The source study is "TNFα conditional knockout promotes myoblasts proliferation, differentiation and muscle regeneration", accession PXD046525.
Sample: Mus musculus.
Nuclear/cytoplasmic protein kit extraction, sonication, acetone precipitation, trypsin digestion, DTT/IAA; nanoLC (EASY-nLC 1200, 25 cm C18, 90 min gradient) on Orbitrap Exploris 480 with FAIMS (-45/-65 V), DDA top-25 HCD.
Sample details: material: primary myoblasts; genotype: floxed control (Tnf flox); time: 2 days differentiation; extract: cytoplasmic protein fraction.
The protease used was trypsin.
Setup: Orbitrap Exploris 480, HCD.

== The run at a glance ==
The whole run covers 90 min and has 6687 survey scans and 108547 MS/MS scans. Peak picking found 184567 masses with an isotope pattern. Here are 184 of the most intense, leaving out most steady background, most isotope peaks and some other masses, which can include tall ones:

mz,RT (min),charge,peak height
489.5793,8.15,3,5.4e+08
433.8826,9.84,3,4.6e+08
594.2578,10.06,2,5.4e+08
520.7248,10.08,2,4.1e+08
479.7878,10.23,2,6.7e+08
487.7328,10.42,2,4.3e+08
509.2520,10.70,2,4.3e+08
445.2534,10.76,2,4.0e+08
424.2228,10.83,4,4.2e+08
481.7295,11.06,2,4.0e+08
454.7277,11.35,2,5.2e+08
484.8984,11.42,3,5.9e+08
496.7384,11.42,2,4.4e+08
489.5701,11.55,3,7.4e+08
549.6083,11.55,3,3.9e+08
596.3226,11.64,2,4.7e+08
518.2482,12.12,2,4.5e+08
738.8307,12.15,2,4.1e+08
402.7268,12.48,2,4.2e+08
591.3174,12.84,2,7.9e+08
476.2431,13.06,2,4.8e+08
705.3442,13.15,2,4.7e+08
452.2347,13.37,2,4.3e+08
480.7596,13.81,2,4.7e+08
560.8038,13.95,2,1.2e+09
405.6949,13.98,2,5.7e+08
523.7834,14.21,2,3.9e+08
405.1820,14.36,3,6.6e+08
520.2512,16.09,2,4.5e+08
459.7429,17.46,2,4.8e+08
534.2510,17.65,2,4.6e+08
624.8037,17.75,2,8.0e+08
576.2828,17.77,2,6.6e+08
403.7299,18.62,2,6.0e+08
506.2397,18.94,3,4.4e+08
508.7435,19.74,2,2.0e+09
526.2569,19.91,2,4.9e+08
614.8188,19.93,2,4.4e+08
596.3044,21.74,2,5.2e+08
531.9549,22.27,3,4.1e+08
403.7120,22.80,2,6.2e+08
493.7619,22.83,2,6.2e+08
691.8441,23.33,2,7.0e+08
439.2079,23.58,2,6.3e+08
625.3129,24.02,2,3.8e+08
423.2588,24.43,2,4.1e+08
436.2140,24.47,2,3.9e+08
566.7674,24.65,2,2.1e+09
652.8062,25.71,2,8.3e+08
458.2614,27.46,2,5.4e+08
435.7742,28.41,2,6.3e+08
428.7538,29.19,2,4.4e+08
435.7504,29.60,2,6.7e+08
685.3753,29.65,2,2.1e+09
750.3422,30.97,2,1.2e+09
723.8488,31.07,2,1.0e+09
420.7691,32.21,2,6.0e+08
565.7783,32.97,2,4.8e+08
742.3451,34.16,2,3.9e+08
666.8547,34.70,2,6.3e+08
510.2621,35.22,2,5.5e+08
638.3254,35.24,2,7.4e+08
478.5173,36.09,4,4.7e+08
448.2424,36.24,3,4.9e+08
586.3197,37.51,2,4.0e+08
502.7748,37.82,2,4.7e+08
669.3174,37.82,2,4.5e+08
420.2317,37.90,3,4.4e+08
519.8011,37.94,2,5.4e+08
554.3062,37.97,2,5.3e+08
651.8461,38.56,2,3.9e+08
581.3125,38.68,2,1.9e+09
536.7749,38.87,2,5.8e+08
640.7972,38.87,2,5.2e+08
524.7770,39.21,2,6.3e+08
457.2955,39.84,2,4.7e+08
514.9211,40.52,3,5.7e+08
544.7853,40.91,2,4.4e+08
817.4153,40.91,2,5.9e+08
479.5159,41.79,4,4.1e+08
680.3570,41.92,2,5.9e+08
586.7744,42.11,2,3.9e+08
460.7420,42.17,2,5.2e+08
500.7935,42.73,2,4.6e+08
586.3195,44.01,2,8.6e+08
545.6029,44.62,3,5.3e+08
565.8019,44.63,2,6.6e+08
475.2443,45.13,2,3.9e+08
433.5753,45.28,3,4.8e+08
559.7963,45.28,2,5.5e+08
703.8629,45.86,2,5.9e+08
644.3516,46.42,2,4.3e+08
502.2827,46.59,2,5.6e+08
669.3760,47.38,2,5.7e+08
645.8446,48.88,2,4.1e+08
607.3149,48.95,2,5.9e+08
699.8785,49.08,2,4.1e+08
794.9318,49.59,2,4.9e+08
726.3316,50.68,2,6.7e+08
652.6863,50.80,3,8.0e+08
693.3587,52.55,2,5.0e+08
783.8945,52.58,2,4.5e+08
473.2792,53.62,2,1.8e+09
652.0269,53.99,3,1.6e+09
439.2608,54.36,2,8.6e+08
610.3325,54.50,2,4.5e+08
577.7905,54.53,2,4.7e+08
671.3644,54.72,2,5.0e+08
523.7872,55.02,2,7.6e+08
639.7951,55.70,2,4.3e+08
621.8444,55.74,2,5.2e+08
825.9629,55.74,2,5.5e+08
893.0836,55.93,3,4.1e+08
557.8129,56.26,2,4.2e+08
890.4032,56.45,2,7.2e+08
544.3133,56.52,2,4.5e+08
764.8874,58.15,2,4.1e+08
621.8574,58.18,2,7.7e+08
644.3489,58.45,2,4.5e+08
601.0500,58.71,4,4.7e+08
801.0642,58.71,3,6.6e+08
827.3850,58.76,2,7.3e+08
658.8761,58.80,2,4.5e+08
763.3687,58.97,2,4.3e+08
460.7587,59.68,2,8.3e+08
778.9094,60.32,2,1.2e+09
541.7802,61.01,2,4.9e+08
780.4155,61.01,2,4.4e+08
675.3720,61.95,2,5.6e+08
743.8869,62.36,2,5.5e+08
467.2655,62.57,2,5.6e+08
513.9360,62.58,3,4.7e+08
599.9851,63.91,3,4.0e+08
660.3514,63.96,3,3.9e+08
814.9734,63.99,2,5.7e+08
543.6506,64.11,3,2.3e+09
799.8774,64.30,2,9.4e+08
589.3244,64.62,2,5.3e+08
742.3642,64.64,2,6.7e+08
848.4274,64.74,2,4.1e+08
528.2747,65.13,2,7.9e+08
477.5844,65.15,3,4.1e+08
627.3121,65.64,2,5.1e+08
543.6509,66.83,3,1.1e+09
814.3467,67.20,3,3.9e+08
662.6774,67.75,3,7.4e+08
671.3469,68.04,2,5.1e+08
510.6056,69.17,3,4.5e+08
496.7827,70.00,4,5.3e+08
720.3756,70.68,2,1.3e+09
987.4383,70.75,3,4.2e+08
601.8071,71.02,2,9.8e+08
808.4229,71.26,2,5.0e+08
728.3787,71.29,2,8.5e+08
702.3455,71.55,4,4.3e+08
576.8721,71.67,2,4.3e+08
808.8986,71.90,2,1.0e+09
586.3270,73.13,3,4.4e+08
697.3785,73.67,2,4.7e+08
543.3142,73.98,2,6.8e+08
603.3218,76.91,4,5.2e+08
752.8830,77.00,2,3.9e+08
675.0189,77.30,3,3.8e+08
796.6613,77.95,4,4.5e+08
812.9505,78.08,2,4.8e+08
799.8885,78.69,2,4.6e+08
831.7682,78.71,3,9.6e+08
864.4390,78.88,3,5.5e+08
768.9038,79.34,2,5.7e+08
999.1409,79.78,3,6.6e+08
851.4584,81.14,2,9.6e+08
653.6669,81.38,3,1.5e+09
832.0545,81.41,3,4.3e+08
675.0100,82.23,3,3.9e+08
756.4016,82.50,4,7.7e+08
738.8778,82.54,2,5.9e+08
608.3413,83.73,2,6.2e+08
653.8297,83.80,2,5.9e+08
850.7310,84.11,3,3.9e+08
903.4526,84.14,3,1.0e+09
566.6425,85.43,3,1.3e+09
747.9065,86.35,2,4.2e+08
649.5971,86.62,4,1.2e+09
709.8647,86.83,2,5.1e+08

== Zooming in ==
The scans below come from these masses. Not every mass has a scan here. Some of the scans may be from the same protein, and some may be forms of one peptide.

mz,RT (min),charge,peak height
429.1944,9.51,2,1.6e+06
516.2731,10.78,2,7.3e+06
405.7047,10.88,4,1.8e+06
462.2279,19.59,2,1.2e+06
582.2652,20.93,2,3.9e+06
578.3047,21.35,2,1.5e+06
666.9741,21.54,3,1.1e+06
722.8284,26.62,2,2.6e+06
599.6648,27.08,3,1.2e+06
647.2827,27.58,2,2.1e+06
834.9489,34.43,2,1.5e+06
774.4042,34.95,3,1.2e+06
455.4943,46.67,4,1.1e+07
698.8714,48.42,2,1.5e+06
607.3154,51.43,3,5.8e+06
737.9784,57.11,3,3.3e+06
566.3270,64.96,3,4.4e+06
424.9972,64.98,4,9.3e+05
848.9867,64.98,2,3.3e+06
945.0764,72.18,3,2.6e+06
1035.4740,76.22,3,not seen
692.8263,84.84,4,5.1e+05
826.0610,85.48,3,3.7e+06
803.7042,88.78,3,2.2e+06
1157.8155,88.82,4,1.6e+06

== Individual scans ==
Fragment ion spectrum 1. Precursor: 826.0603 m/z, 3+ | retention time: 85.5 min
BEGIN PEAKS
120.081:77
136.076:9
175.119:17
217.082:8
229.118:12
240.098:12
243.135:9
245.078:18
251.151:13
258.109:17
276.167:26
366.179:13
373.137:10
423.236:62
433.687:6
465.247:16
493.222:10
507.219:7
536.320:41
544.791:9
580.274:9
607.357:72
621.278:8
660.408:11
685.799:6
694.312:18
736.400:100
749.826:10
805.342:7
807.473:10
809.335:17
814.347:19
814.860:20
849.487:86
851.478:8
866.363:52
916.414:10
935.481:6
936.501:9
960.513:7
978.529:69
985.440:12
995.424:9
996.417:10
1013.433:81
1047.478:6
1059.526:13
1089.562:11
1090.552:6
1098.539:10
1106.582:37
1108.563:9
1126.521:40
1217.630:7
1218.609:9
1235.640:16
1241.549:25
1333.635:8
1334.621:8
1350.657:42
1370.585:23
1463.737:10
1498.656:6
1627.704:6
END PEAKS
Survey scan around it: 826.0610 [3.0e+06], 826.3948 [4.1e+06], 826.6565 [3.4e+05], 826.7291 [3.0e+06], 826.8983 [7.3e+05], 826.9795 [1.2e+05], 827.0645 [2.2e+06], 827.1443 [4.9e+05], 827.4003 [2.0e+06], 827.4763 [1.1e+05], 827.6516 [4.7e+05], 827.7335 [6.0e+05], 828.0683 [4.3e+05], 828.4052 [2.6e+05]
Assigned peaks: y1 175.119; y2 276.167; y3 423.236; y4 536.320; y5 607.357; y6 736.400; y7 849.487; y8 978.529; y9 1106.582; y10 1235.640; y11 1350.657; y12 1463.737; b2 251.151; b3 366.179; b4 465.247; b5 580.274; b6 694.312; b7 809.335; b8 866.363; b8++ 433.687; b9 1013.433; b9++ 507.219; b10 1126.521; b11 1241.549; b11++ 621.278; b12 1370.585; b12++ 685.799; b13 1498.656; b13++ 749.826; b14 1627.704; b14++ 814.347; y8-H2O 960.513; y9-NH3 1089.562; y9-H2O++ 544.791; y10-H2O 1217.630; y10-NH3 1218.609; y11-NH3 1333.635; y18-NH3++ 1047.478; b9-H2O 995.424; b9-NH3 996.417; b14-H2O++ 805.342; a9 985.440; internal DE-CO 217.082; internal LD 229.118; internal EQ-H2O 240.098; internal EL 243.135; internal DE 245.078; internal EQ 258.109; internal DEQ 373.137; immonium F 120.081
Proposed peptide: LHDVN(+0.98)NDGFLDEQELEALFTR
ID confidence: good
Other candidates: LHDVNN(+0.98)DGFLDEQELEALFTR [speculative]
The doubt is over which residue is modified.
Protein: Nucleobindin-2 (Nucb2, P81117)

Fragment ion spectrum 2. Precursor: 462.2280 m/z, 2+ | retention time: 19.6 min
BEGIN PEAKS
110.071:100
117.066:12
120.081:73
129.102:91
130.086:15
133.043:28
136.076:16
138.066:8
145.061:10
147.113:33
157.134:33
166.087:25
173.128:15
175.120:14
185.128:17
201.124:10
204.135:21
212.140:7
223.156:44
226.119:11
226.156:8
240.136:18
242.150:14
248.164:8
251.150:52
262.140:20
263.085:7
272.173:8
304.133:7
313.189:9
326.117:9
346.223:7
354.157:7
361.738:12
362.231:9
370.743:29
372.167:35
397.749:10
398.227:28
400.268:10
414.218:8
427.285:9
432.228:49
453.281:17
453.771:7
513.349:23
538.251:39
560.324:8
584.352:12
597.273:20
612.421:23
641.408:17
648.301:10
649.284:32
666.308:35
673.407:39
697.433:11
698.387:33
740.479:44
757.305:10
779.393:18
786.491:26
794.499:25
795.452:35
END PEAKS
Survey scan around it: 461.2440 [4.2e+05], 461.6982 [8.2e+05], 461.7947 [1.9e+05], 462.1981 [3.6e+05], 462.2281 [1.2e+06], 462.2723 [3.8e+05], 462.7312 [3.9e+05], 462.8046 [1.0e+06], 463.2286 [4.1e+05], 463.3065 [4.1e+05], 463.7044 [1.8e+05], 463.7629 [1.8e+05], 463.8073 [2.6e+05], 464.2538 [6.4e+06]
Assigned peaks: y1 147.113; y2 262.140; y4 538.251; y5 666.308; y6 779.393; b2 145.061; y1-H2O 129.102; y1-NH3 130.086; y5-H2O 648.301; y5-NH3 649.284; b3-H2O 240.136; a2 117.066; immonium F 120.081
Proposed peptide: GSLQFEDK
ID confidence: firm
Other candidates: -
Protein: Cullin-5 (Cul5, Q9D5V5)

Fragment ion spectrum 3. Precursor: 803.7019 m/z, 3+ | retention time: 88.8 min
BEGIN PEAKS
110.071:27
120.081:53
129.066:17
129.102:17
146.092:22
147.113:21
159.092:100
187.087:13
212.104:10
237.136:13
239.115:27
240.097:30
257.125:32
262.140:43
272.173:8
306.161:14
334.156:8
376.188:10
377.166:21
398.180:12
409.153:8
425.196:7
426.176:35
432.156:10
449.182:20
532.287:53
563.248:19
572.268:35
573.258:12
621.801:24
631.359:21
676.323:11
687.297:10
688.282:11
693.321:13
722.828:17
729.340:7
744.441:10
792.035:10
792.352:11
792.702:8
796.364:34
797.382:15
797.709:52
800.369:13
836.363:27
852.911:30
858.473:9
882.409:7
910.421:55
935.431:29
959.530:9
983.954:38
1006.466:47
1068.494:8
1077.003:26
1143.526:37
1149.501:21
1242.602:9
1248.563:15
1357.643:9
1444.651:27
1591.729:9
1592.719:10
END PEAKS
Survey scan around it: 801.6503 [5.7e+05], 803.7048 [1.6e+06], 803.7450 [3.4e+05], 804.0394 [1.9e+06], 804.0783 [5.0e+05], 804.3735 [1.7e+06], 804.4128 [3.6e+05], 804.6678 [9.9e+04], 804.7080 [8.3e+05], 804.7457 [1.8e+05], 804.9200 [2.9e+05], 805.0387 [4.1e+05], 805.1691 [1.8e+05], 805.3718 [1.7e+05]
Assigned peaks: y1 147.113; y2 262.140; y3 377.166; y4 563.248; y5 676.323; y6 836.363; y7 935.431; y8 1006.466; y9 1143.526; y9++ 572.268; y10 1242.602; y10++ 621.801; y12 1444.651; y12++ 722.828; y13 1591.729; y13++ 796.364; y14++ 852.911; y15++ 910.421; y16++ 983.954; y17++ 1077.003; b2 257.125; y1-H2O 129.102; y17-NH3++ 1068.494; b2-H2O 239.115; b2-NH3 240.097; b3-H2O 425.196; b3-NH3 426.176; b5-H2O 687.297; b5-NH3 688.282; b6-H2O 800.369; b9-H2O 1149.501; b10-H2O 1248.563; b11-H2O++ 693.321; precursor-H2O+++ 797.709; internal VH 237.136; internal WF-CO 306.161; internal WF 334.156; internal FDL 376.188; internal WFD 449.182; immonium H 110.071; immonium F 120.081; immonium W 159.092; y13 M+1 1592.719
Proposed peptide: QQWFDLFSDVHAVC(+57.02)LWDDK
ID confidence: firm
Other candidates: -
Protein: Cullin-5 (Cul5, Q9D5V5)
Likely co-fragmented peptide: FDGALNVDLTEFQTNLVPYPR [z=3] - y2 272.173; y4 532.287; y5 631.359; y6 744.441; y8 959.530

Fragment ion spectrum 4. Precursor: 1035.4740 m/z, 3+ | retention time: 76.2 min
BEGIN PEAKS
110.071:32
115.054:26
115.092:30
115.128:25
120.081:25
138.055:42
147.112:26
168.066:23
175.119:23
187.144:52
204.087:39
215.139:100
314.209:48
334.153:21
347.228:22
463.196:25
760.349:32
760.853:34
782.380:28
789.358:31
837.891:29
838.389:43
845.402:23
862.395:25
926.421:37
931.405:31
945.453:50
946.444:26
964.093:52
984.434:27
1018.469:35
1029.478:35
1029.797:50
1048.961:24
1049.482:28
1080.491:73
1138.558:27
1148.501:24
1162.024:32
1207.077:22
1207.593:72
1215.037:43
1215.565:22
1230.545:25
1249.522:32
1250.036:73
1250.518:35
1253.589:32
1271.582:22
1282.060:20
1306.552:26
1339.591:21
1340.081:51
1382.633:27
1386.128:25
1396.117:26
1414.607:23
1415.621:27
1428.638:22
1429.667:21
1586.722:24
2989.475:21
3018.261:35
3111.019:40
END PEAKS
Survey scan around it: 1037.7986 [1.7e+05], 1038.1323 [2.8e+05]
Assigned peaks: y1 147.112; y3 347.228; y10 1138.558; y11 1253.589; y12 1382.633; y13++ 760.349; y15++ 845.402; y19++ 1080.491; y20++ 1162.024; y21++ 1230.545; y22++ 1282.060; y24++ 1396.117; y25+++ 964.093; b2 215.139; b3 314.209; b7 782.380; b8 945.453; b12 1415.621; b16++ 926.421; b20++ 1148.501; b22++ 1249.522; a2 187.144; precursor-H2O+++ 1029.478; precursor-NH3+++ 1029.797; immonium H 110.071; immonium F 120.081; y13++ M+1 760.853
Proposed peptide: TLVLDCHYPEDEIGHEDEAESDIFSIK
ID confidence: firm
Other candidates: -
Protein: Complement component 1 Q subcomponent-binding protein, mitochondrial (C1qbp, O35658)

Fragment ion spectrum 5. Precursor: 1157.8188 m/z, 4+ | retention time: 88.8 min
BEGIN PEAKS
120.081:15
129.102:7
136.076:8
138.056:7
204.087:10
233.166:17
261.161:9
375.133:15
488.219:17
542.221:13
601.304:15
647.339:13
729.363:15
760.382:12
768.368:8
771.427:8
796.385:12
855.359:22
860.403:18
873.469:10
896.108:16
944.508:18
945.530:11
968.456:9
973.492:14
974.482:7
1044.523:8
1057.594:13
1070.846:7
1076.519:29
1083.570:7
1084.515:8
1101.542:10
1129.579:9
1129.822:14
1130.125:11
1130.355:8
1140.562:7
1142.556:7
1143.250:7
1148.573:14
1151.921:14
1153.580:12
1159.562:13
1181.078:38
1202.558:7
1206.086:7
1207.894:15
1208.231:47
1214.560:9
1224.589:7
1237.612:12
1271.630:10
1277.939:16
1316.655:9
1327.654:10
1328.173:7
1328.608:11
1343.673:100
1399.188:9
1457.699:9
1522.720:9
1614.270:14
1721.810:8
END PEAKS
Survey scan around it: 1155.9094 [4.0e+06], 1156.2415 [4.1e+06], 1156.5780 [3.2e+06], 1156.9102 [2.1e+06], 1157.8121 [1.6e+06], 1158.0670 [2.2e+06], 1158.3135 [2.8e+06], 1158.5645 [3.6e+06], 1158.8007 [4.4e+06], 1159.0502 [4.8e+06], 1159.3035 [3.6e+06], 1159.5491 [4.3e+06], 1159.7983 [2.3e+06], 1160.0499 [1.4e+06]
Assigned peaks: y6 760.382; y7 873.469; y8 944.508; y9 1057.594; y22++ 1327.654; y36+++ 1457.699; b5 647.339; y1-H2O 129.102; b12-H2O++ 729.363; b19-H2O++ 1159.562; b20-NH3++ 1224.589; precursor-NH3++++ 1153.580; immonium F 120.081; immonium Y 136.076
Proposed peptide: KEFLEPDSWETLDQQQLFTEDELKEYESIIAIQENELK
ID confidence: tentative
Other candidates: -
Protein: Nucleobindin-2 (Nucb2, P81117), if the peptide is right

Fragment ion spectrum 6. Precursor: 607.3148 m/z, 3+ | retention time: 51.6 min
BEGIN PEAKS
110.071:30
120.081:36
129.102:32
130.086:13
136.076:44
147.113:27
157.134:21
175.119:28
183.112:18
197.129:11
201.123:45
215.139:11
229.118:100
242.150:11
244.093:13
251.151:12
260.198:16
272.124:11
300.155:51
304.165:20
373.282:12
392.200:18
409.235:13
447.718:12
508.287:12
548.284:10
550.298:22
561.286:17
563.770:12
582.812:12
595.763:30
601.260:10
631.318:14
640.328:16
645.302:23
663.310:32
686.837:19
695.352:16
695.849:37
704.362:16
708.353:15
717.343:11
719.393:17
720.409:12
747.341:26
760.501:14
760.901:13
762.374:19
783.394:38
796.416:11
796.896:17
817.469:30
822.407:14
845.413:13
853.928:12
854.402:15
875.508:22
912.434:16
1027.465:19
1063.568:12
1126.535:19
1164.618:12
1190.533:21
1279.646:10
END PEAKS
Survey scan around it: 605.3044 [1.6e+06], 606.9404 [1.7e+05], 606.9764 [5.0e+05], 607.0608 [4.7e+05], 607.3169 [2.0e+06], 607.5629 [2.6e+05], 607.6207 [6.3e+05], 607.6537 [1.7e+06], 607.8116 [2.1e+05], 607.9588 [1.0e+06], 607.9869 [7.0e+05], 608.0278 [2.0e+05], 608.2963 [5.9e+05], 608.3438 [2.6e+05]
Assigned peaks: y1 147.113; y2 260.198; y3 373.282; y7 875.508; y9 1063.568; y10 1164.618; y10++ 582.812; y11 1279.646; y11++ 640.328; y12++ 704.362; y13++ 760.901; y14++ 796.416; y15++ 853.928; b2 229.118; b3 300.155; y1-H2O 129.102; y1-NH3 130.086; y11-H2O++ 631.318; y12-H2O++ 695.352; y12-NH3++ 695.849; y15-NH3++ 845.413; a2 201.123; immonium H 110.071
Proposed peptide: LDALQDTGMN(+0.98)HHLLLK
ID confidence: good
Other candidates: -
Protein: Nucleobindin-2 (Nucb2, P81117)

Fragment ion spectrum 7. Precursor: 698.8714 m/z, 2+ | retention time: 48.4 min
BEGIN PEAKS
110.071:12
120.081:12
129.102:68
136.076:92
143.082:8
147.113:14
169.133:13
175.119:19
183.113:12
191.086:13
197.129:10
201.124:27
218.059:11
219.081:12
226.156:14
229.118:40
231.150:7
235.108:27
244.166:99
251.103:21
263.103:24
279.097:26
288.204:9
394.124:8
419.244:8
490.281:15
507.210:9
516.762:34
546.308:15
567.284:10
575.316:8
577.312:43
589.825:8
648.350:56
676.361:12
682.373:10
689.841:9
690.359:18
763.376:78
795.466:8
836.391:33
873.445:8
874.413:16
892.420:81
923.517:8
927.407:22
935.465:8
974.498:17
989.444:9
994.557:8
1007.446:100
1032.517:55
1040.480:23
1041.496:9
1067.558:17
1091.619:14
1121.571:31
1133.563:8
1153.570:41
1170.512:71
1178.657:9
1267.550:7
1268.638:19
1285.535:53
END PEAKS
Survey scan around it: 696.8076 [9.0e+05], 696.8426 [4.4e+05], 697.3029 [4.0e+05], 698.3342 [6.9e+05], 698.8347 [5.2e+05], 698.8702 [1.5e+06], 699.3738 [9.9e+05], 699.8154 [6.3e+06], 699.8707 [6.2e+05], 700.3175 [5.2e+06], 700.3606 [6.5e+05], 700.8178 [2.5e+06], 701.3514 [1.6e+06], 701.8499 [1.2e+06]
Assigned peaks: y1 147.113; y2 244.166; y7 873.445; y8 974.498; y9 1121.571; y10 1268.638; b7 927.407; b8 1040.480; b9 1153.570; y1-H2O 129.102; y2-H2O 226.156; precursor-NH3++ 690.359; immonium F 120.081
Proposed peptide: KFFTQC(+57.02)DILPK
ID confidence: firm
Other candidates: -
Protein: Cullin-5 (Cul5, Q9D5V5)

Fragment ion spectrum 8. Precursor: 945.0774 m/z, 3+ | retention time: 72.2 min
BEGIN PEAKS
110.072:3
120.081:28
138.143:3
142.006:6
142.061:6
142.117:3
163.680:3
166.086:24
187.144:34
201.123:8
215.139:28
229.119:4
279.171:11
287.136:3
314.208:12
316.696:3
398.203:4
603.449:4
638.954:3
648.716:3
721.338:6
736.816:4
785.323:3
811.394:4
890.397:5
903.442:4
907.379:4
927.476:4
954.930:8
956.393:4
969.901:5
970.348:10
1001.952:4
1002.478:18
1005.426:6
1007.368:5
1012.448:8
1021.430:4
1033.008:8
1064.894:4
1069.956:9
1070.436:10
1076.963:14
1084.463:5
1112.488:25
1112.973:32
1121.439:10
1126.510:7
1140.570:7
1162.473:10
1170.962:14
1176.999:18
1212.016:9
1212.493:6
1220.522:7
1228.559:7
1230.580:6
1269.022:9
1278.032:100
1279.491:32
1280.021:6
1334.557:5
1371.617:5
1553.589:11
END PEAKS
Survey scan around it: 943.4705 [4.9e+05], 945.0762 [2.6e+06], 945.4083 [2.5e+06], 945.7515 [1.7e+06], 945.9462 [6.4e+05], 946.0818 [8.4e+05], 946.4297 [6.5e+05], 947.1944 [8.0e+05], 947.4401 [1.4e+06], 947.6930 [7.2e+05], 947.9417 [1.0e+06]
Assigned peaks: y1 166.086; y2 279.171; b2 215.139; b3 314.208; b8 1002.478; b10 1228.559; b12++ 736.816; b15++ 890.397; b16++ 954.930; b17++ 1012.448; b18++ 1076.963; b19++ 1112.488; b20++ 1176.999; b21++ 1220.522; b22++ 1278.032; b23++ 1334.557; y8-H2O 907.379; b22-H2O++ 1269.022; a2 187.144; internal LD-CO 201.123; internal LD 229.119; immonium H 110.072; immonium F 120.081
Proposed peptide: TLVLDC(+57.02)HYPEDEIGHEDEAESDIF
ID confidence: firm
Other candidates: -
Protein: Complement component 1 Q subcomponent-binding protein, mitochondrial (C1qbp, O35658)

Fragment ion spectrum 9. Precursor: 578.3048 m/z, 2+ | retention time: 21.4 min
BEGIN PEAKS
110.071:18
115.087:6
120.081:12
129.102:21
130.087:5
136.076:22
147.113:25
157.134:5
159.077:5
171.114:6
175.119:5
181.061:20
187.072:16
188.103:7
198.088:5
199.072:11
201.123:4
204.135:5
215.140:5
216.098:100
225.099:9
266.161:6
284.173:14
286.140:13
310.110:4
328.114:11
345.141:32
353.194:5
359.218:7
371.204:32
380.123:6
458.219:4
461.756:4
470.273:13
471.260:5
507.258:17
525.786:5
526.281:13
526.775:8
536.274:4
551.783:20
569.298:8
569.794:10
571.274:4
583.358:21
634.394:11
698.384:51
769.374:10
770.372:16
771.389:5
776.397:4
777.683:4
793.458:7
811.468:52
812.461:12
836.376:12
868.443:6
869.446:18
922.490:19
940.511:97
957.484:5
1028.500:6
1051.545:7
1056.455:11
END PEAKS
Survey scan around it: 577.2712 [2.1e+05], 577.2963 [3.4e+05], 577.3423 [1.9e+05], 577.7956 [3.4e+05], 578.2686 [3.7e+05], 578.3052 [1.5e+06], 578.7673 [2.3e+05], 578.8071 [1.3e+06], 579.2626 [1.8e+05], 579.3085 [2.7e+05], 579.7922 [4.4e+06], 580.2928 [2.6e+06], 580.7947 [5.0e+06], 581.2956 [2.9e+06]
Assigned peaks: y1 147.113; y2 284.173; y3 371.204; y4 470.273; y5 583.358; y6 698.384; y7 811.468; y8 940.511; b2 216.098; b3 345.141; y1-H2O 129.102; y1-NH3 130.087; y2-H2O 266.161; y3-H2O 353.194; y7-H2O 793.458; y8-H2O++ 461.756; y9-NH3 1051.545; y9-H2O++ 525.786; y9-NH3++ 526.281; b2-H2O 198.088; b2-NH3 199.072; b3-NH3 328.114; a2 188.103; precursor-H2O++ 569.298; precursor-NH3++ 569.794; internal SH 225.099; immonium H 110.071
Proposed peptide: SQELDLVSHK
ID confidence: firm
Other candidates: -
Protein: Nucleobindin-2 (Nucb2, P81117)

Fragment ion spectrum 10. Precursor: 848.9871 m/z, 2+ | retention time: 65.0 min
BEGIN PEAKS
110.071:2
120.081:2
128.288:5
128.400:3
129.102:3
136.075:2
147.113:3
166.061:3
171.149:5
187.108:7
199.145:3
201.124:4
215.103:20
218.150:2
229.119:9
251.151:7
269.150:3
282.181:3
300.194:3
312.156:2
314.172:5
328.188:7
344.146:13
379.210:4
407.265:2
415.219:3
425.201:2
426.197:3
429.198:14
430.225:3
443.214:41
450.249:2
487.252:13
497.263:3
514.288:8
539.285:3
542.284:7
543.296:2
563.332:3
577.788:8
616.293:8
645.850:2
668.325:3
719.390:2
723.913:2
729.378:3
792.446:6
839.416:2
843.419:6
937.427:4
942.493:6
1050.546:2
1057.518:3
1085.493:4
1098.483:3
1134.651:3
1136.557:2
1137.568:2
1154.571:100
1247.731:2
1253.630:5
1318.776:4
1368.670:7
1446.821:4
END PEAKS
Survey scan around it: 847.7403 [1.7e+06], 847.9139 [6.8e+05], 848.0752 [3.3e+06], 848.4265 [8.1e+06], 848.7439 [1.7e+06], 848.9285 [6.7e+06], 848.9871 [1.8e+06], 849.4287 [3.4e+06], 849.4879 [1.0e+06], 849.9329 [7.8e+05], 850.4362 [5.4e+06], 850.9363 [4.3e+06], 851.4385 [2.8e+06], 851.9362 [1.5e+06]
Assigned peaks: y1 147.113; y3 407.265; y9 1134.651; y10 1247.731; y11 1318.776; y12 1446.821; y12++ 723.913; y13++ 792.446; b2 251.151; b3 379.210; b4 450.249; b5 563.332; b11++ 645.850; b12++ 719.390; y1-H2O 129.102; immonium H 110.071; immonium F 120.081
Proposed peptide: IHQALKEDILEFIK
ID confidence: good
Other candidates: -
Protein: Cullin-5 (Cul5, Q9D5V5)

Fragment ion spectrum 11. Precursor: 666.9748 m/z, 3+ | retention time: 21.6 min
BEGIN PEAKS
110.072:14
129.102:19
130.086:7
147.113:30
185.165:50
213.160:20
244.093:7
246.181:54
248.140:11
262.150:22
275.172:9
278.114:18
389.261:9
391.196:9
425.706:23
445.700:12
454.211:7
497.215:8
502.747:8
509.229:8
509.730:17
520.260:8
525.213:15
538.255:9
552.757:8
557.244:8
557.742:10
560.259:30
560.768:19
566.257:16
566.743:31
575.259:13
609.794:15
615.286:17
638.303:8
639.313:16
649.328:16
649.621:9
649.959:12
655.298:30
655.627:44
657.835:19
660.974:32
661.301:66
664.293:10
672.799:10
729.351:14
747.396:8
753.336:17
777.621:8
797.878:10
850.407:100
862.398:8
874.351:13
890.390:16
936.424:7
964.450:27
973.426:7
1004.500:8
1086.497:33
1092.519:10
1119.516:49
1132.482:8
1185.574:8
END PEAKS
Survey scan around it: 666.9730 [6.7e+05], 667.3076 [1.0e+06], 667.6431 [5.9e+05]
Assigned peaks: y2 262.150; y3 391.196; y4 538.255; y5 639.313; y7 850.407; y7++ 425.706; y8 964.450; y9 1092.519; y10++ 615.286; y11++ 672.799; y12++ 729.351; y13++ 797.878; y14++ 862.398; b7++ 454.211; b9++ 575.259; y4-H2O 520.260; y11-NH3++ 664.293; b4-NH3 525.213; b5-NH3 638.303; b7-NH3 890.390; b7-NH3++ 445.700; b8-H2O++ 509.229; b8-NH3++ 509.730; b9-NH3 1132.482; b9-H2O++ 566.257; b9-NH3++ 566.743; a2 248.140; precursor-H2O+++ 660.974; precursor-NH3+++ 661.301; immonium H 110.072
Proposed peptide: QFEHLN(+0.98)HQNPNTFESR
ID confidence: firm
Other candidates: -
Protein: Nucleobindin-2 (Nucb2, P81117)

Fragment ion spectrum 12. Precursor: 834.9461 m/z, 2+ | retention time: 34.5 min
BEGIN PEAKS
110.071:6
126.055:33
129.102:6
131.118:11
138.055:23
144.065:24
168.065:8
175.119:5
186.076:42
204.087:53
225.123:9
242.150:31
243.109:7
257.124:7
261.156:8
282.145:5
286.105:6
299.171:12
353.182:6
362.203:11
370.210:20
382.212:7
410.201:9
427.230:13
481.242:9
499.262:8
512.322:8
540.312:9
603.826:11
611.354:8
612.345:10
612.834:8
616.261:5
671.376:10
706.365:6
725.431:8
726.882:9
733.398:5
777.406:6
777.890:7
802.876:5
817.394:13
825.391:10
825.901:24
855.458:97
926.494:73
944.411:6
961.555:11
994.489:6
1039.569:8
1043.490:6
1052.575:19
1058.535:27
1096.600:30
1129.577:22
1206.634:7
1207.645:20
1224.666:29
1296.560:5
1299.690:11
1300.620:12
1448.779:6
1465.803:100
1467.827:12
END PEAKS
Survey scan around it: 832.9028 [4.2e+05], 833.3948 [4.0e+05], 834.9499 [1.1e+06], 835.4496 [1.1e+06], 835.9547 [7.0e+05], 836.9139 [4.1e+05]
Assigned peaks: y7 671.376; y9 855.458; y10 926.494; y11 1039.569; y12 1096.600; y13 1224.666; y13++ 612.834; b2 242.150; b3 370.210; b4 427.230; b5 540.312; b6 611.354; b13 1206.634; y1-H2O 129.102; y13-NH3 1207.645; y13-H2O++ 603.826; b2-NH3 225.123; b3-NH3 353.182; b4-NH3 410.201; a5 512.322; oxonium HexNAc fragment 138.055; oxonium HexNAc fragment 144.065; oxonium HexNAc-2H2O 168.065; oxonium HexNAc-H2O 186.076; oxonium HexNAc 204.087; Y0++ 733.398; Y0 1465.803; internal QQ 257.124; internal QGI 299.171
Proposed peptide: LQQGIAPS(+203.08)GPAGELK
ID confidence: good
Other candidates: -
Protein: Nucleobindin-2 (Nucb2, P81117)

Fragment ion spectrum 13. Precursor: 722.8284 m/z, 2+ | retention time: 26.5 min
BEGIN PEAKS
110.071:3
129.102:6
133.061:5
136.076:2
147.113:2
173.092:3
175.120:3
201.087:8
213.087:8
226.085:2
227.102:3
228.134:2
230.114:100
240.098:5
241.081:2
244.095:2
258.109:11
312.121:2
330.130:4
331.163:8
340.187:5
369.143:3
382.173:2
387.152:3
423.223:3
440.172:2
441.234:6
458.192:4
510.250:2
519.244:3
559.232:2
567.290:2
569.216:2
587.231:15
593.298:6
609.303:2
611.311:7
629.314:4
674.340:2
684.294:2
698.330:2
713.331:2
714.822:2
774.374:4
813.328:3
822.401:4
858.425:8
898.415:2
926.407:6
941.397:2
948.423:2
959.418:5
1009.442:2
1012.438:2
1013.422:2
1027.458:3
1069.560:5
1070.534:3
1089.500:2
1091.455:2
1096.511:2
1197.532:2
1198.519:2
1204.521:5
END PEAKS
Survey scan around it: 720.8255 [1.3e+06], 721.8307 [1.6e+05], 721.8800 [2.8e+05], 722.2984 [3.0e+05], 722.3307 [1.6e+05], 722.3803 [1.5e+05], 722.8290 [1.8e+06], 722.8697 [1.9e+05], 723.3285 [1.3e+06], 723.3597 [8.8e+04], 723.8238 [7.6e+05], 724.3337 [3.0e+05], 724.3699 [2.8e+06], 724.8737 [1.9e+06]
Assigned peaks: y1 133.061; y2 230.114; y3 331.163; y5 519.244; y8 858.425; b2 201.087; b3 330.130; b4 458.192; b5 587.231; b6 684.294; b7 813.328; b8 926.407; b9 1027.458; y2-NH3 213.087; b3-H2O 312.121; b4-H2O 440.172; b5-H2O 569.216; b9-H2O 1009.442; b11-H2O 1197.532; b11-NH3 1198.519; a2 173.092; a8 898.415; internal EP 227.102; internal EQ-H2O 240.098; internal EQ 258.109; internal PEL 340.187; internal EEQ-H2O 369.143; internal EEQ 387.152; internal PELT 441.234; internal PELTST 629.314
Proposed peptide: AEEQEPELTSTPN
ID confidence: firm
Other candidates: -
Protein: a variant or close relative of Complement component 1 Q subcomponent-binding protein, mitochondrial (C1qbp, O35658)

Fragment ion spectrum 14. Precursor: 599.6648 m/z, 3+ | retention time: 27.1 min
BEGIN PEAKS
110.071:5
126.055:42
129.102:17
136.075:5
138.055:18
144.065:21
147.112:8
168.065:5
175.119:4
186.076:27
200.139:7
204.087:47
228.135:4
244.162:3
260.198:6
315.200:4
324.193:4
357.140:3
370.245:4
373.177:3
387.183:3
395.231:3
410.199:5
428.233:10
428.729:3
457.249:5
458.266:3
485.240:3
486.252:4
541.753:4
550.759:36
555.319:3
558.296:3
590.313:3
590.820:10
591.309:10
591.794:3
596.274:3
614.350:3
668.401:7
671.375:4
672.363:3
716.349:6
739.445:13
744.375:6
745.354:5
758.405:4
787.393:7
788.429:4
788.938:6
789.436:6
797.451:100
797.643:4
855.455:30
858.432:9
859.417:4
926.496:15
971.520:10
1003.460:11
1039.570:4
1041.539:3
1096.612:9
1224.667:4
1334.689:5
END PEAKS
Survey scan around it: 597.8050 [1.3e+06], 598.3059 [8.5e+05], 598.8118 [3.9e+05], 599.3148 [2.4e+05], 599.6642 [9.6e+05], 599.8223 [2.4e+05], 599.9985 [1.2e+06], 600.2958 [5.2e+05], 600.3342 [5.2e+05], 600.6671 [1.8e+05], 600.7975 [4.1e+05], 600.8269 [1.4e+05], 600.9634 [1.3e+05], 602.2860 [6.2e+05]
Assigned peaks: y1 147.112; y2 260.198; y6 614.350; y7 671.375; y8 758.405; y9 855.455; y9++ 428.233; y10 926.496; y11 1039.570; y12 1096.612; y13 1224.667; b3 370.245; b5 555.319; b6 668.401; b7 739.445; b14 1334.689; y1-H2O 129.102; oxonium HexNAc fragment 138.055; oxonium HexNAc fragment 144.065; oxonium HexNAc-2H2O 168.065; oxonium HexNAc-H2O 186.076; oxonium HexNAc 204.087; Y0++ 797.451
Proposed peptide: KLQQGIAPS(+203.08)GPAGELK
ID confidence: good
Other candidates: -
Protein: Nucleobindin-2 (Nucb2, P81117)

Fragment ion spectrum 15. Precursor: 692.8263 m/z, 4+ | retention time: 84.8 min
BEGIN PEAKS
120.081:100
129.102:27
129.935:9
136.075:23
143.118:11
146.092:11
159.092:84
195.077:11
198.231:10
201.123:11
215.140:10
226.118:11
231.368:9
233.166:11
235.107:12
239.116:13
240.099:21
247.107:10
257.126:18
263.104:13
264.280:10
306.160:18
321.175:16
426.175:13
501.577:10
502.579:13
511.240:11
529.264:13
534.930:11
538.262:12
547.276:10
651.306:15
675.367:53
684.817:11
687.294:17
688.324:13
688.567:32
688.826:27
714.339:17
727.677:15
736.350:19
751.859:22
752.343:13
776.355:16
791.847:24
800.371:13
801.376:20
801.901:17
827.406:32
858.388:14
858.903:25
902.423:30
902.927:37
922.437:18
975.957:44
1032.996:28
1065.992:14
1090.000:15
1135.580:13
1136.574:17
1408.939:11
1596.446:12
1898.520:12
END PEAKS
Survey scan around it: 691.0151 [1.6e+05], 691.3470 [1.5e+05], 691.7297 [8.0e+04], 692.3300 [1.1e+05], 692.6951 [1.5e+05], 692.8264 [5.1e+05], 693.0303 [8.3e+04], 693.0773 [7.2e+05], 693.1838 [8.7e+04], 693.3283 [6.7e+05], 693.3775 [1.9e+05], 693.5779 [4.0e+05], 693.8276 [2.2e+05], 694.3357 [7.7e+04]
Against scan 3, this peptide measures about 359.19 Da heavier. Recurring here: that scan's b2. Moved by the same mass, divided by the ion's charge: scan 3's y3 to 736.350 (y7 here), y4 to 922.437 (y8 here), y9++ to 751.859 (y13++ here), y12++ to 902.423 (y16++ here), y13++ to 975.957 (y17++ here).
Assigned peaks: y3 321.175; y7 736.350; y8 922.437; y13++ 751.859; y13+++ 501.577; y14++ 801.376; y15++ 858.903; y16++ 902.423; y17++ 975.957; y19++ 1090.000; b2 257.126; y1-H2O 129.102; b2-H2O 239.116; b2-NH3 240.099; b3-NH3 426.175; b5-H2O 687.294; b6-H2O 800.371; b14-H2O++ 858.388; b17-NH3++ 1065.992; precursor-H2O++++ 688.324; precursor-NH3++++ 688.567; internal FS 235.107; internal FD 263.104; immonium F 120.081; immonium W 159.092; y16++ M+1 902.927
Proposed peptide: QQWFDLFSDVHAVC(+57.02)LWDDKGSSK
ID confidence: good
Other candidates: -
Protein: Cullin-5 (Cul5, Q9D5V5)

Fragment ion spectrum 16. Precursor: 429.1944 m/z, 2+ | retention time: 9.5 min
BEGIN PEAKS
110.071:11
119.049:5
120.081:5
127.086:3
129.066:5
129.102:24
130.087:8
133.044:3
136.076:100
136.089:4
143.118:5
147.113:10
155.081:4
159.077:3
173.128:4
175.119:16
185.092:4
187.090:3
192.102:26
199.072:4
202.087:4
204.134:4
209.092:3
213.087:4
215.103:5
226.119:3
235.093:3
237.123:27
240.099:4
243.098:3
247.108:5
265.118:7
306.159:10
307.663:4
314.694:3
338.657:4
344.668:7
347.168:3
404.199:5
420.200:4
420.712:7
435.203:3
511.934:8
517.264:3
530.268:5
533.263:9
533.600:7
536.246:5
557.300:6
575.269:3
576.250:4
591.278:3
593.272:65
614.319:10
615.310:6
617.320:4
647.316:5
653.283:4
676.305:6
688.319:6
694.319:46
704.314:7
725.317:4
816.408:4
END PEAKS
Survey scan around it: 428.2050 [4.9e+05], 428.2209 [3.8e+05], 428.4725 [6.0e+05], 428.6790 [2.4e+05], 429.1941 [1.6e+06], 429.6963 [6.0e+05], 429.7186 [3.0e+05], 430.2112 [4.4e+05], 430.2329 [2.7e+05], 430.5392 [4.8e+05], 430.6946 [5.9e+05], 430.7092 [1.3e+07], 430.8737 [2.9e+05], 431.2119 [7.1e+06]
Assigned peaks: y1 175.119; y2 306.159; y3 435.203; y4 536.246; y5 593.272; y6 694.319; b2 265.118; y5-NH3 576.250; y6-H2O 676.305; y6-H2O++ 338.657; b2-H2O 247.108; a2 237.123; internal TG 159.077; immonium Y 136.076
Proposed peptide: YTGTEMR
ID confidence: firm
Other candidates: -
Protein: Lys-63-specific deubiquitinase BRCC36 (Brcc3, P46737)

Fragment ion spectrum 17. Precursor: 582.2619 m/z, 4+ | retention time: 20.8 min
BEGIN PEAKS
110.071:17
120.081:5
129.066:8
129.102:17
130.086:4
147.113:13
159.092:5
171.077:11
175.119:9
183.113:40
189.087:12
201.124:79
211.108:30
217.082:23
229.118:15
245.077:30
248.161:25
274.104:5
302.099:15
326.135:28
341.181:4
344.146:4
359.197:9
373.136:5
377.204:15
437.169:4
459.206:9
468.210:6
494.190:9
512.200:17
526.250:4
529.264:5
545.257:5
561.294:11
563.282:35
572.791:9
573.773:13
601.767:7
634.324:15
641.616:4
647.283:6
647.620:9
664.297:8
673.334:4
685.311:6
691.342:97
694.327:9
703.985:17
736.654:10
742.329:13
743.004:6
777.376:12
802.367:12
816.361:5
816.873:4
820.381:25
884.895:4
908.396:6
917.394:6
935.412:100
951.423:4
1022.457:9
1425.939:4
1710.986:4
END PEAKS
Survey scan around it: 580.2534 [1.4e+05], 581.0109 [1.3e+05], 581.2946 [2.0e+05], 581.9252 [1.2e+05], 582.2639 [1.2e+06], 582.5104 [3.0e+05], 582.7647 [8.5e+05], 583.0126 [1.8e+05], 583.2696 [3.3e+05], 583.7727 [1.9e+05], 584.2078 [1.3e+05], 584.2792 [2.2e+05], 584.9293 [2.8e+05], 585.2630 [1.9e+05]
Assigned peaks: y1 175.119; y5 561.294; y7 777.376; y9 1022.457; y15++ 816.361; y16++ 884.895; y18+++ 647.283; y20+++ 703.985; y21+++ 742.329; b2 217.082; b3 274.104; a2 189.087; immonium H 110.071; y18+++ M+1 647.620
Proposed peptide: TN(+0.98)GLGNHANESAHNMTDGLSER
ID confidence: good
Other candidates: -
Protein: Palmdelphin (Palmd, Q9JHU2)

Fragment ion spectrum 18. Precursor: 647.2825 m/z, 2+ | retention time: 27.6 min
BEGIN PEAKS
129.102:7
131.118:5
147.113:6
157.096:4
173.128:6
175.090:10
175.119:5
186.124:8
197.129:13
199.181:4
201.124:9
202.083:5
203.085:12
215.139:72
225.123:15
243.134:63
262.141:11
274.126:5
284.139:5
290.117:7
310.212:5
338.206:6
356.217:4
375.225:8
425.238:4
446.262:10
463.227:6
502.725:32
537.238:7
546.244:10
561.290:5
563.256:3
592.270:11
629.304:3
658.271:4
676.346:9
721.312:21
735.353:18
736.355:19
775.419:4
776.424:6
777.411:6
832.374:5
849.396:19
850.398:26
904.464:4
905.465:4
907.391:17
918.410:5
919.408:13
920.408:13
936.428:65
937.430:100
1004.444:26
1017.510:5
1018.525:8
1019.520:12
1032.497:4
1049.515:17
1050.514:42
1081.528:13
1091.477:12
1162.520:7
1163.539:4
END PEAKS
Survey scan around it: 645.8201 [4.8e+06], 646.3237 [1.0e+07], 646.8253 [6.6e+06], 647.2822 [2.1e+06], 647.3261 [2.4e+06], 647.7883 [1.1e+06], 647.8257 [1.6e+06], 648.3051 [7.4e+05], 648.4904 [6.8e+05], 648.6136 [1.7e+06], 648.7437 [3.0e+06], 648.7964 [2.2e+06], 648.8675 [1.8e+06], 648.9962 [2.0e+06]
Assigned peaks: y1 175.119; y4 463.227; y5 592.270; y6 721.312; y7 907.391; y8 1004.444; y8++ 502.725; y9 1091.477; y9++ 546.244; y10 1162.520; b2 203.085; b3 290.117; y9-H2O++ 537.238; a2 175.090
Proposed peptide: MASPWEESSNR
ID confidence: firm
Other candidates: -
Protein: Palmdelphin (Palmd, Q9JHU2)

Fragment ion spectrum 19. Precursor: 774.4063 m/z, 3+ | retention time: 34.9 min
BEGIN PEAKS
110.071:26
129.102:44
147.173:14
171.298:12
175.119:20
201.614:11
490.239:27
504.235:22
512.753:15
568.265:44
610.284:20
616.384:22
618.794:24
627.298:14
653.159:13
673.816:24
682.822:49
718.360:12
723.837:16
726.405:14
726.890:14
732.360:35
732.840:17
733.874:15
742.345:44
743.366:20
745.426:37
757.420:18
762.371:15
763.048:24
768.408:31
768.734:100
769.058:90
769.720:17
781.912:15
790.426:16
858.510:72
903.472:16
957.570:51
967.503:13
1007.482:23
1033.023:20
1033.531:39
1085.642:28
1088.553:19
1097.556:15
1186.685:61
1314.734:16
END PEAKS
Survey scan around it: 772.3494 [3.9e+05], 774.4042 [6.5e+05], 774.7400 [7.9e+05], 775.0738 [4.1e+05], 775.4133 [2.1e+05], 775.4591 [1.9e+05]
Assigned peaks: y1 175.119; y5 616.384; y6 745.426; y7 858.510; y8 957.570; y9 1085.642; y10 1186.685; y11 1314.734; y12++ 726.405; y13++ 790.426; y17++ 1033.023; b6 742.345; b8 1007.482; b8++ 504.235; b9++ 568.265; b10++ 618.794; b11++ 682.822; b12++ 732.360; y13-NH3++ 781.912; y15-NH3++ 903.472; y16-NH3++ 967.503; y18-NH3++ 1088.553; b5-NH3 610.284; b11-H2O++ 673.816; b12-NH3++ 723.837; precursor-H2O+++ 768.408; precursor-NH3+++ 768.734; immonium H 110.071; y17++ M+1 1033.531
Proposed peptide: KQNQQDQHQTQVLEQSILR
ID confidence: firm
Other candidates: -
Protein: Palmdelphin (Palmd, Q9JHU2)

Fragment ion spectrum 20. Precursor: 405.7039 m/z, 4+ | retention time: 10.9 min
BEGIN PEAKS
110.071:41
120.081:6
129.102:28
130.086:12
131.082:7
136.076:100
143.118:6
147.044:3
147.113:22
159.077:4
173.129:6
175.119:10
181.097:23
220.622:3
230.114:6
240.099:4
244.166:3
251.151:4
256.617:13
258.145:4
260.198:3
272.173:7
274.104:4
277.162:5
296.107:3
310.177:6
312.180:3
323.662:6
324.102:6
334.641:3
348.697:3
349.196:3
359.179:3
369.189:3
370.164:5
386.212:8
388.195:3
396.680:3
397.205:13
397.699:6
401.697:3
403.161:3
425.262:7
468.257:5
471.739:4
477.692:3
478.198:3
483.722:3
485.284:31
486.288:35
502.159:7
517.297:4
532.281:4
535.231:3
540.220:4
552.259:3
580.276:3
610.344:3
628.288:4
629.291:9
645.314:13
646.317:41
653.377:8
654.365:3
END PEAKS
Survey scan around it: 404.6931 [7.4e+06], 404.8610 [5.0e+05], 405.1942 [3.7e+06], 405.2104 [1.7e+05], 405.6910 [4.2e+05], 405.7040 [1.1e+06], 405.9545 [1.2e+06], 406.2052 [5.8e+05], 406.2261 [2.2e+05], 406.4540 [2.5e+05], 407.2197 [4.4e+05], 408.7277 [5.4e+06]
Assigned peaks: y1 147.113; y4 517.297; y5 654.365; b2 240.099; b3 403.161; b4 540.220; b5++ 334.641; b6++ 370.164; b8++ 483.722; b9++ 552.259; y1-H2O 129.102; y1-NH3 130.086; y2-NH3 258.145; y8-NH3++ 468.257; y9-NH3++ 532.281; immonium H 110.071; immonium Y 136.076
Proposed peptide: QE(-18.01)YHQAVQHLEQK
ID confidence: good
Other candidates: -
Protein: Nucleobindin-2 (Nucb2, P81117)

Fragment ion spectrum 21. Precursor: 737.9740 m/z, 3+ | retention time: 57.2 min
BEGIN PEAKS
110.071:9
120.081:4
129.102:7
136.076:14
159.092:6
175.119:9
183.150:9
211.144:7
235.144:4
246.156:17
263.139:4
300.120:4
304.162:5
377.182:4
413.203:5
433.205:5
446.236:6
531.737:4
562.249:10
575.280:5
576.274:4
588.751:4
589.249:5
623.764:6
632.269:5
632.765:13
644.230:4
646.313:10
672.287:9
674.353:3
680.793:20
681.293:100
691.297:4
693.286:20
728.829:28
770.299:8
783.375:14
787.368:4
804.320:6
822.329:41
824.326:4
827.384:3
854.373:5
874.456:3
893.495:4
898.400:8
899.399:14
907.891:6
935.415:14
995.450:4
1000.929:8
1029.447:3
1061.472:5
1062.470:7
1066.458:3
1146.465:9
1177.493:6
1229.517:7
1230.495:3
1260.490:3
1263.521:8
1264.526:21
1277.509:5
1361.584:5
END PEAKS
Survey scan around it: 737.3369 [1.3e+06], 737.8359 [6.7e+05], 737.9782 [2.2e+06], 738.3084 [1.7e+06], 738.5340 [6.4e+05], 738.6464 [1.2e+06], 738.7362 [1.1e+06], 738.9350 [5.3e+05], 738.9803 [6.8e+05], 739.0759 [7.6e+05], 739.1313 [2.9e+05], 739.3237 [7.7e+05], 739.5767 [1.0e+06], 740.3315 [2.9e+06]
Assigned peaks: y1 175.119; y2 304.162; y3 433.205; y4 562.249; y5 693.286; y6 822.329; y7 935.415; y8 1066.458; b2 263.139; b3 377.182; b7 787.368; b10 1146.465; b11 1277.509; y6-H2O 804.320; b8-H2O 898.400; b11-NH3 1260.490; a2 235.144; immonium Y 136.076
Proposed peptide: VYNPQNAEDDMIEMEEER
ID confidence: good
Other candidates: -
Protein: Nucleobindin-2 (Nucb2, P81117)

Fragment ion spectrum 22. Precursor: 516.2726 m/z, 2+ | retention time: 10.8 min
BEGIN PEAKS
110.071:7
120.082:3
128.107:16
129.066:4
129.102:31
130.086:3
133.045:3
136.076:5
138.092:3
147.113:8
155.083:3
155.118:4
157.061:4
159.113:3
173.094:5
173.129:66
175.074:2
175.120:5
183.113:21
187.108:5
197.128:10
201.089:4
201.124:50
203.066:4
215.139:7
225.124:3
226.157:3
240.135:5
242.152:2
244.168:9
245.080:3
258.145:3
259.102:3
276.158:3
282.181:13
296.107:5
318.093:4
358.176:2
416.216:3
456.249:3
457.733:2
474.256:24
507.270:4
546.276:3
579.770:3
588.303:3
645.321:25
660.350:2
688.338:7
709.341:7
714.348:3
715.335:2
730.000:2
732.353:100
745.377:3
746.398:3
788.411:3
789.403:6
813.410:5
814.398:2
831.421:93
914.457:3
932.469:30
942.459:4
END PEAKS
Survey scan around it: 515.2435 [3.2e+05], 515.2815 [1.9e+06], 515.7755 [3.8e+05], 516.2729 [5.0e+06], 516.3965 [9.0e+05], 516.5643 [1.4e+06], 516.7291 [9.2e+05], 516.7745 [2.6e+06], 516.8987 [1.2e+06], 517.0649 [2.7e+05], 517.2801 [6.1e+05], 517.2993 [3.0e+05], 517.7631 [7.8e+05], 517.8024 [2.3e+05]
Assigned peaks: y1 147.113; y2 276.158; y4 474.256; y5 588.303; y6 645.321; y7 732.353; y8 831.421; y8++ 416.216; y9 932.469; b2 201.124; y1-H2O 129.102; y1-NH3 130.086; y2-H2O 258.145; y4-H2O 456.249; y7-H2O 714.348; y8-H2O 813.410; y8-NH3 814.398; y9-H2O 914.457; y9-H2O++ 457.733; b2-H2O 183.113; b3-H2O 282.181; a2 173.129; precursor-H2O++ 507.270; internal VS-CO 159.113; internal VS 187.108; internal SGN 259.102
Proposed peptide: VTVSGNPTEK
ID confidence: firm
Other candidates: -
Protein: LRP chaperone MESD (Mesd, Q9ERE7)

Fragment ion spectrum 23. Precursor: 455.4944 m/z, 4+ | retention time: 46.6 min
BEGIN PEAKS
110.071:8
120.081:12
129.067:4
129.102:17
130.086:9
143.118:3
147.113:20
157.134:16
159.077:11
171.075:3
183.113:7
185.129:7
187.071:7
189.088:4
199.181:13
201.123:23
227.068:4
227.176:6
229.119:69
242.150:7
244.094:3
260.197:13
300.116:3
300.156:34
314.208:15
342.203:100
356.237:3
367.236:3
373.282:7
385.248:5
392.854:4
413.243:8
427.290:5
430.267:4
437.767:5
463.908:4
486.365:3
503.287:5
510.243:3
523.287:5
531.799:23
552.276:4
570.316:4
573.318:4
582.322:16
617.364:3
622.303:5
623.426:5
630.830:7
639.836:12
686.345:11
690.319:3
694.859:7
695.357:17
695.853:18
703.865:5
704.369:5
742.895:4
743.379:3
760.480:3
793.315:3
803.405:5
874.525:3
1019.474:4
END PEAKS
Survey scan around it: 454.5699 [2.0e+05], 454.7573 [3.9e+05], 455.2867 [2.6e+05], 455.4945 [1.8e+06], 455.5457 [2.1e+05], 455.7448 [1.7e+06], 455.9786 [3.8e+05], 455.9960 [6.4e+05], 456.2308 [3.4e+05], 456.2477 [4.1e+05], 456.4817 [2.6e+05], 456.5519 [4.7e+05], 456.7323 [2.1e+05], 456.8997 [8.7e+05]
Compared with scan 6, the neutral mass is about 0.97 Da lighter. Shared peaks include scan 6's b2, b3, y1, y2 and y3. Moved by the same mass, divided by the ion's charge: scan 6's y7 to 874.525, y10++ to 582.322, y11++ to 639.836, y12++ to 703.865.
Assigned peaks: y1 147.113; y2 260.197; y3 373.282; y4 486.365; y5 623.426; y6 760.480; y7 874.525; y7++ 437.767; y8++ 503.287; y9++ 531.799; y10++ 582.322; y11++ 639.836; y12++ 703.865; b2 229.119; b3 300.156; b4 413.243; y1-H2O 129.102; y1-NH3 130.086; y10-H2O++ 573.318; y11-H2O++ 630.830; y12-H2O++ 694.859; y12-NH3++ 695.357; b5-H2O 523.287; a2 201.123; internal AL-CO 157.134; internal TG 159.077; internal AL 185.129; internal DA 187.071; internal LL-CO 199.181; internal LL 227.176; internal LQ 242.150; internal QD 244.094; immonium H 110.071; y12-NH3++ M+1 695.853; y12++ M+1 704.369
Proposed peptide: LDALQDTGMNHHLLLK
ID confidence: firm
Other candidates: -
Protein: Nucleobindin-2 (Nucb2, P81117)

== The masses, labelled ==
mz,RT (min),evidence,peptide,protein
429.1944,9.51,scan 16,YTGTEMR,Brcc3
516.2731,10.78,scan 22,VTVSGNPTEK,Mesd
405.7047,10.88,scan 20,QE(-18.01)YHQAVQHLEQK,Nucb2
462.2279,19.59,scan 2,GSLQFEDK,Cul5
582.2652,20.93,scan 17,TN(+0.98)GLGNHANESAHNMTDGLSER,Palmd
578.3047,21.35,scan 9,SQELDLVSHK,Nucb2
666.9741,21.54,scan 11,QFEHLN(+0.98)HQNPNTFESR,Nucb2
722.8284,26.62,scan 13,AEEQEPELTSTPN,a variant or close relative of C1qbp
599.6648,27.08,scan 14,KLQQGIAPS(+203.08)GPAGELK,Nucb2
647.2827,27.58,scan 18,MASPWEESSNR,Palmd
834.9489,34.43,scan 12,LQQGIAPS(+203.08)GPAGELK,Nucb2
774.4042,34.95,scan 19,KQNQQDQHQTQVLEQSILR,Palmd
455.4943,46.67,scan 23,LDALQDTGMNHHLLLK,Nucb2
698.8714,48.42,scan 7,KFFTQC(+57.02)DILPK,Cul5
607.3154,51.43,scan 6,LDALQDTGMN(+0.98)HHLLLK,Nucb2
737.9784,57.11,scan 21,VYNPQNAEDDMIEMEEER,Nucb2
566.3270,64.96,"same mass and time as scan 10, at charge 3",IHQALKEDILEFIK,Cul5
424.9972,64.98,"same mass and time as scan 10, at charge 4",IHQALKEDILEFIK,Cul5
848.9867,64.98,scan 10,IHQALKEDILEFIK,Cul5
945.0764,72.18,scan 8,TLVLDC(+57.02)HYPEDEIGHEDEAESDIF,C1qbp
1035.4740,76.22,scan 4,TLVLDCHYPEDEIGHEDEAESDIFSIK,C1qbp
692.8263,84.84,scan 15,QQWFDLFSDVHAVC(+57.02)LWDDKGSSK,Cul5
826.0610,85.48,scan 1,LHDVN(+0.98)NDGFLDEQELEALFTR (site uncertain),Nucb2
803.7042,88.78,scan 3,QQWFDLFSDVHAVC(+57.02)LWDDK,Cul5
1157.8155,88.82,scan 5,KEFLEPDSWETLDQQQLFTEDELKEYESIIAIQENELK (uncertain),"Nucb2, if the peptide is right"

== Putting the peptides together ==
- Scans 1, 6, 9, 11, 12, 14, 20, 21 and 23: 8 peptides of Nucleobindin-2 (Nucb2, P81117). These scans cover residues 89-98, 122-153, 252-272, 277-294 and 387-415 of its 420 residues. Scan 5 may belong here too.
- Scans 2, 3, 7, 10 and 15: 5 peptides of Cullin-5 (Cul5, Q9D5V5). These scans cover residues 11-18, 38-74 and 99-109 of its 780 residues.
- Scans 4, 8 and 13: 3 peptides of Complement component 1 Q subcomponent-binding protein, mitochondrial (C1qbp, O35658) or of its close relatives.
- Scans 17, 18 and 19: 3 peptides of Palmdelphin (Palmd, Q9JHU2). These scans cover residues 66-84, 291-312 and 347-357 of its 551 residues.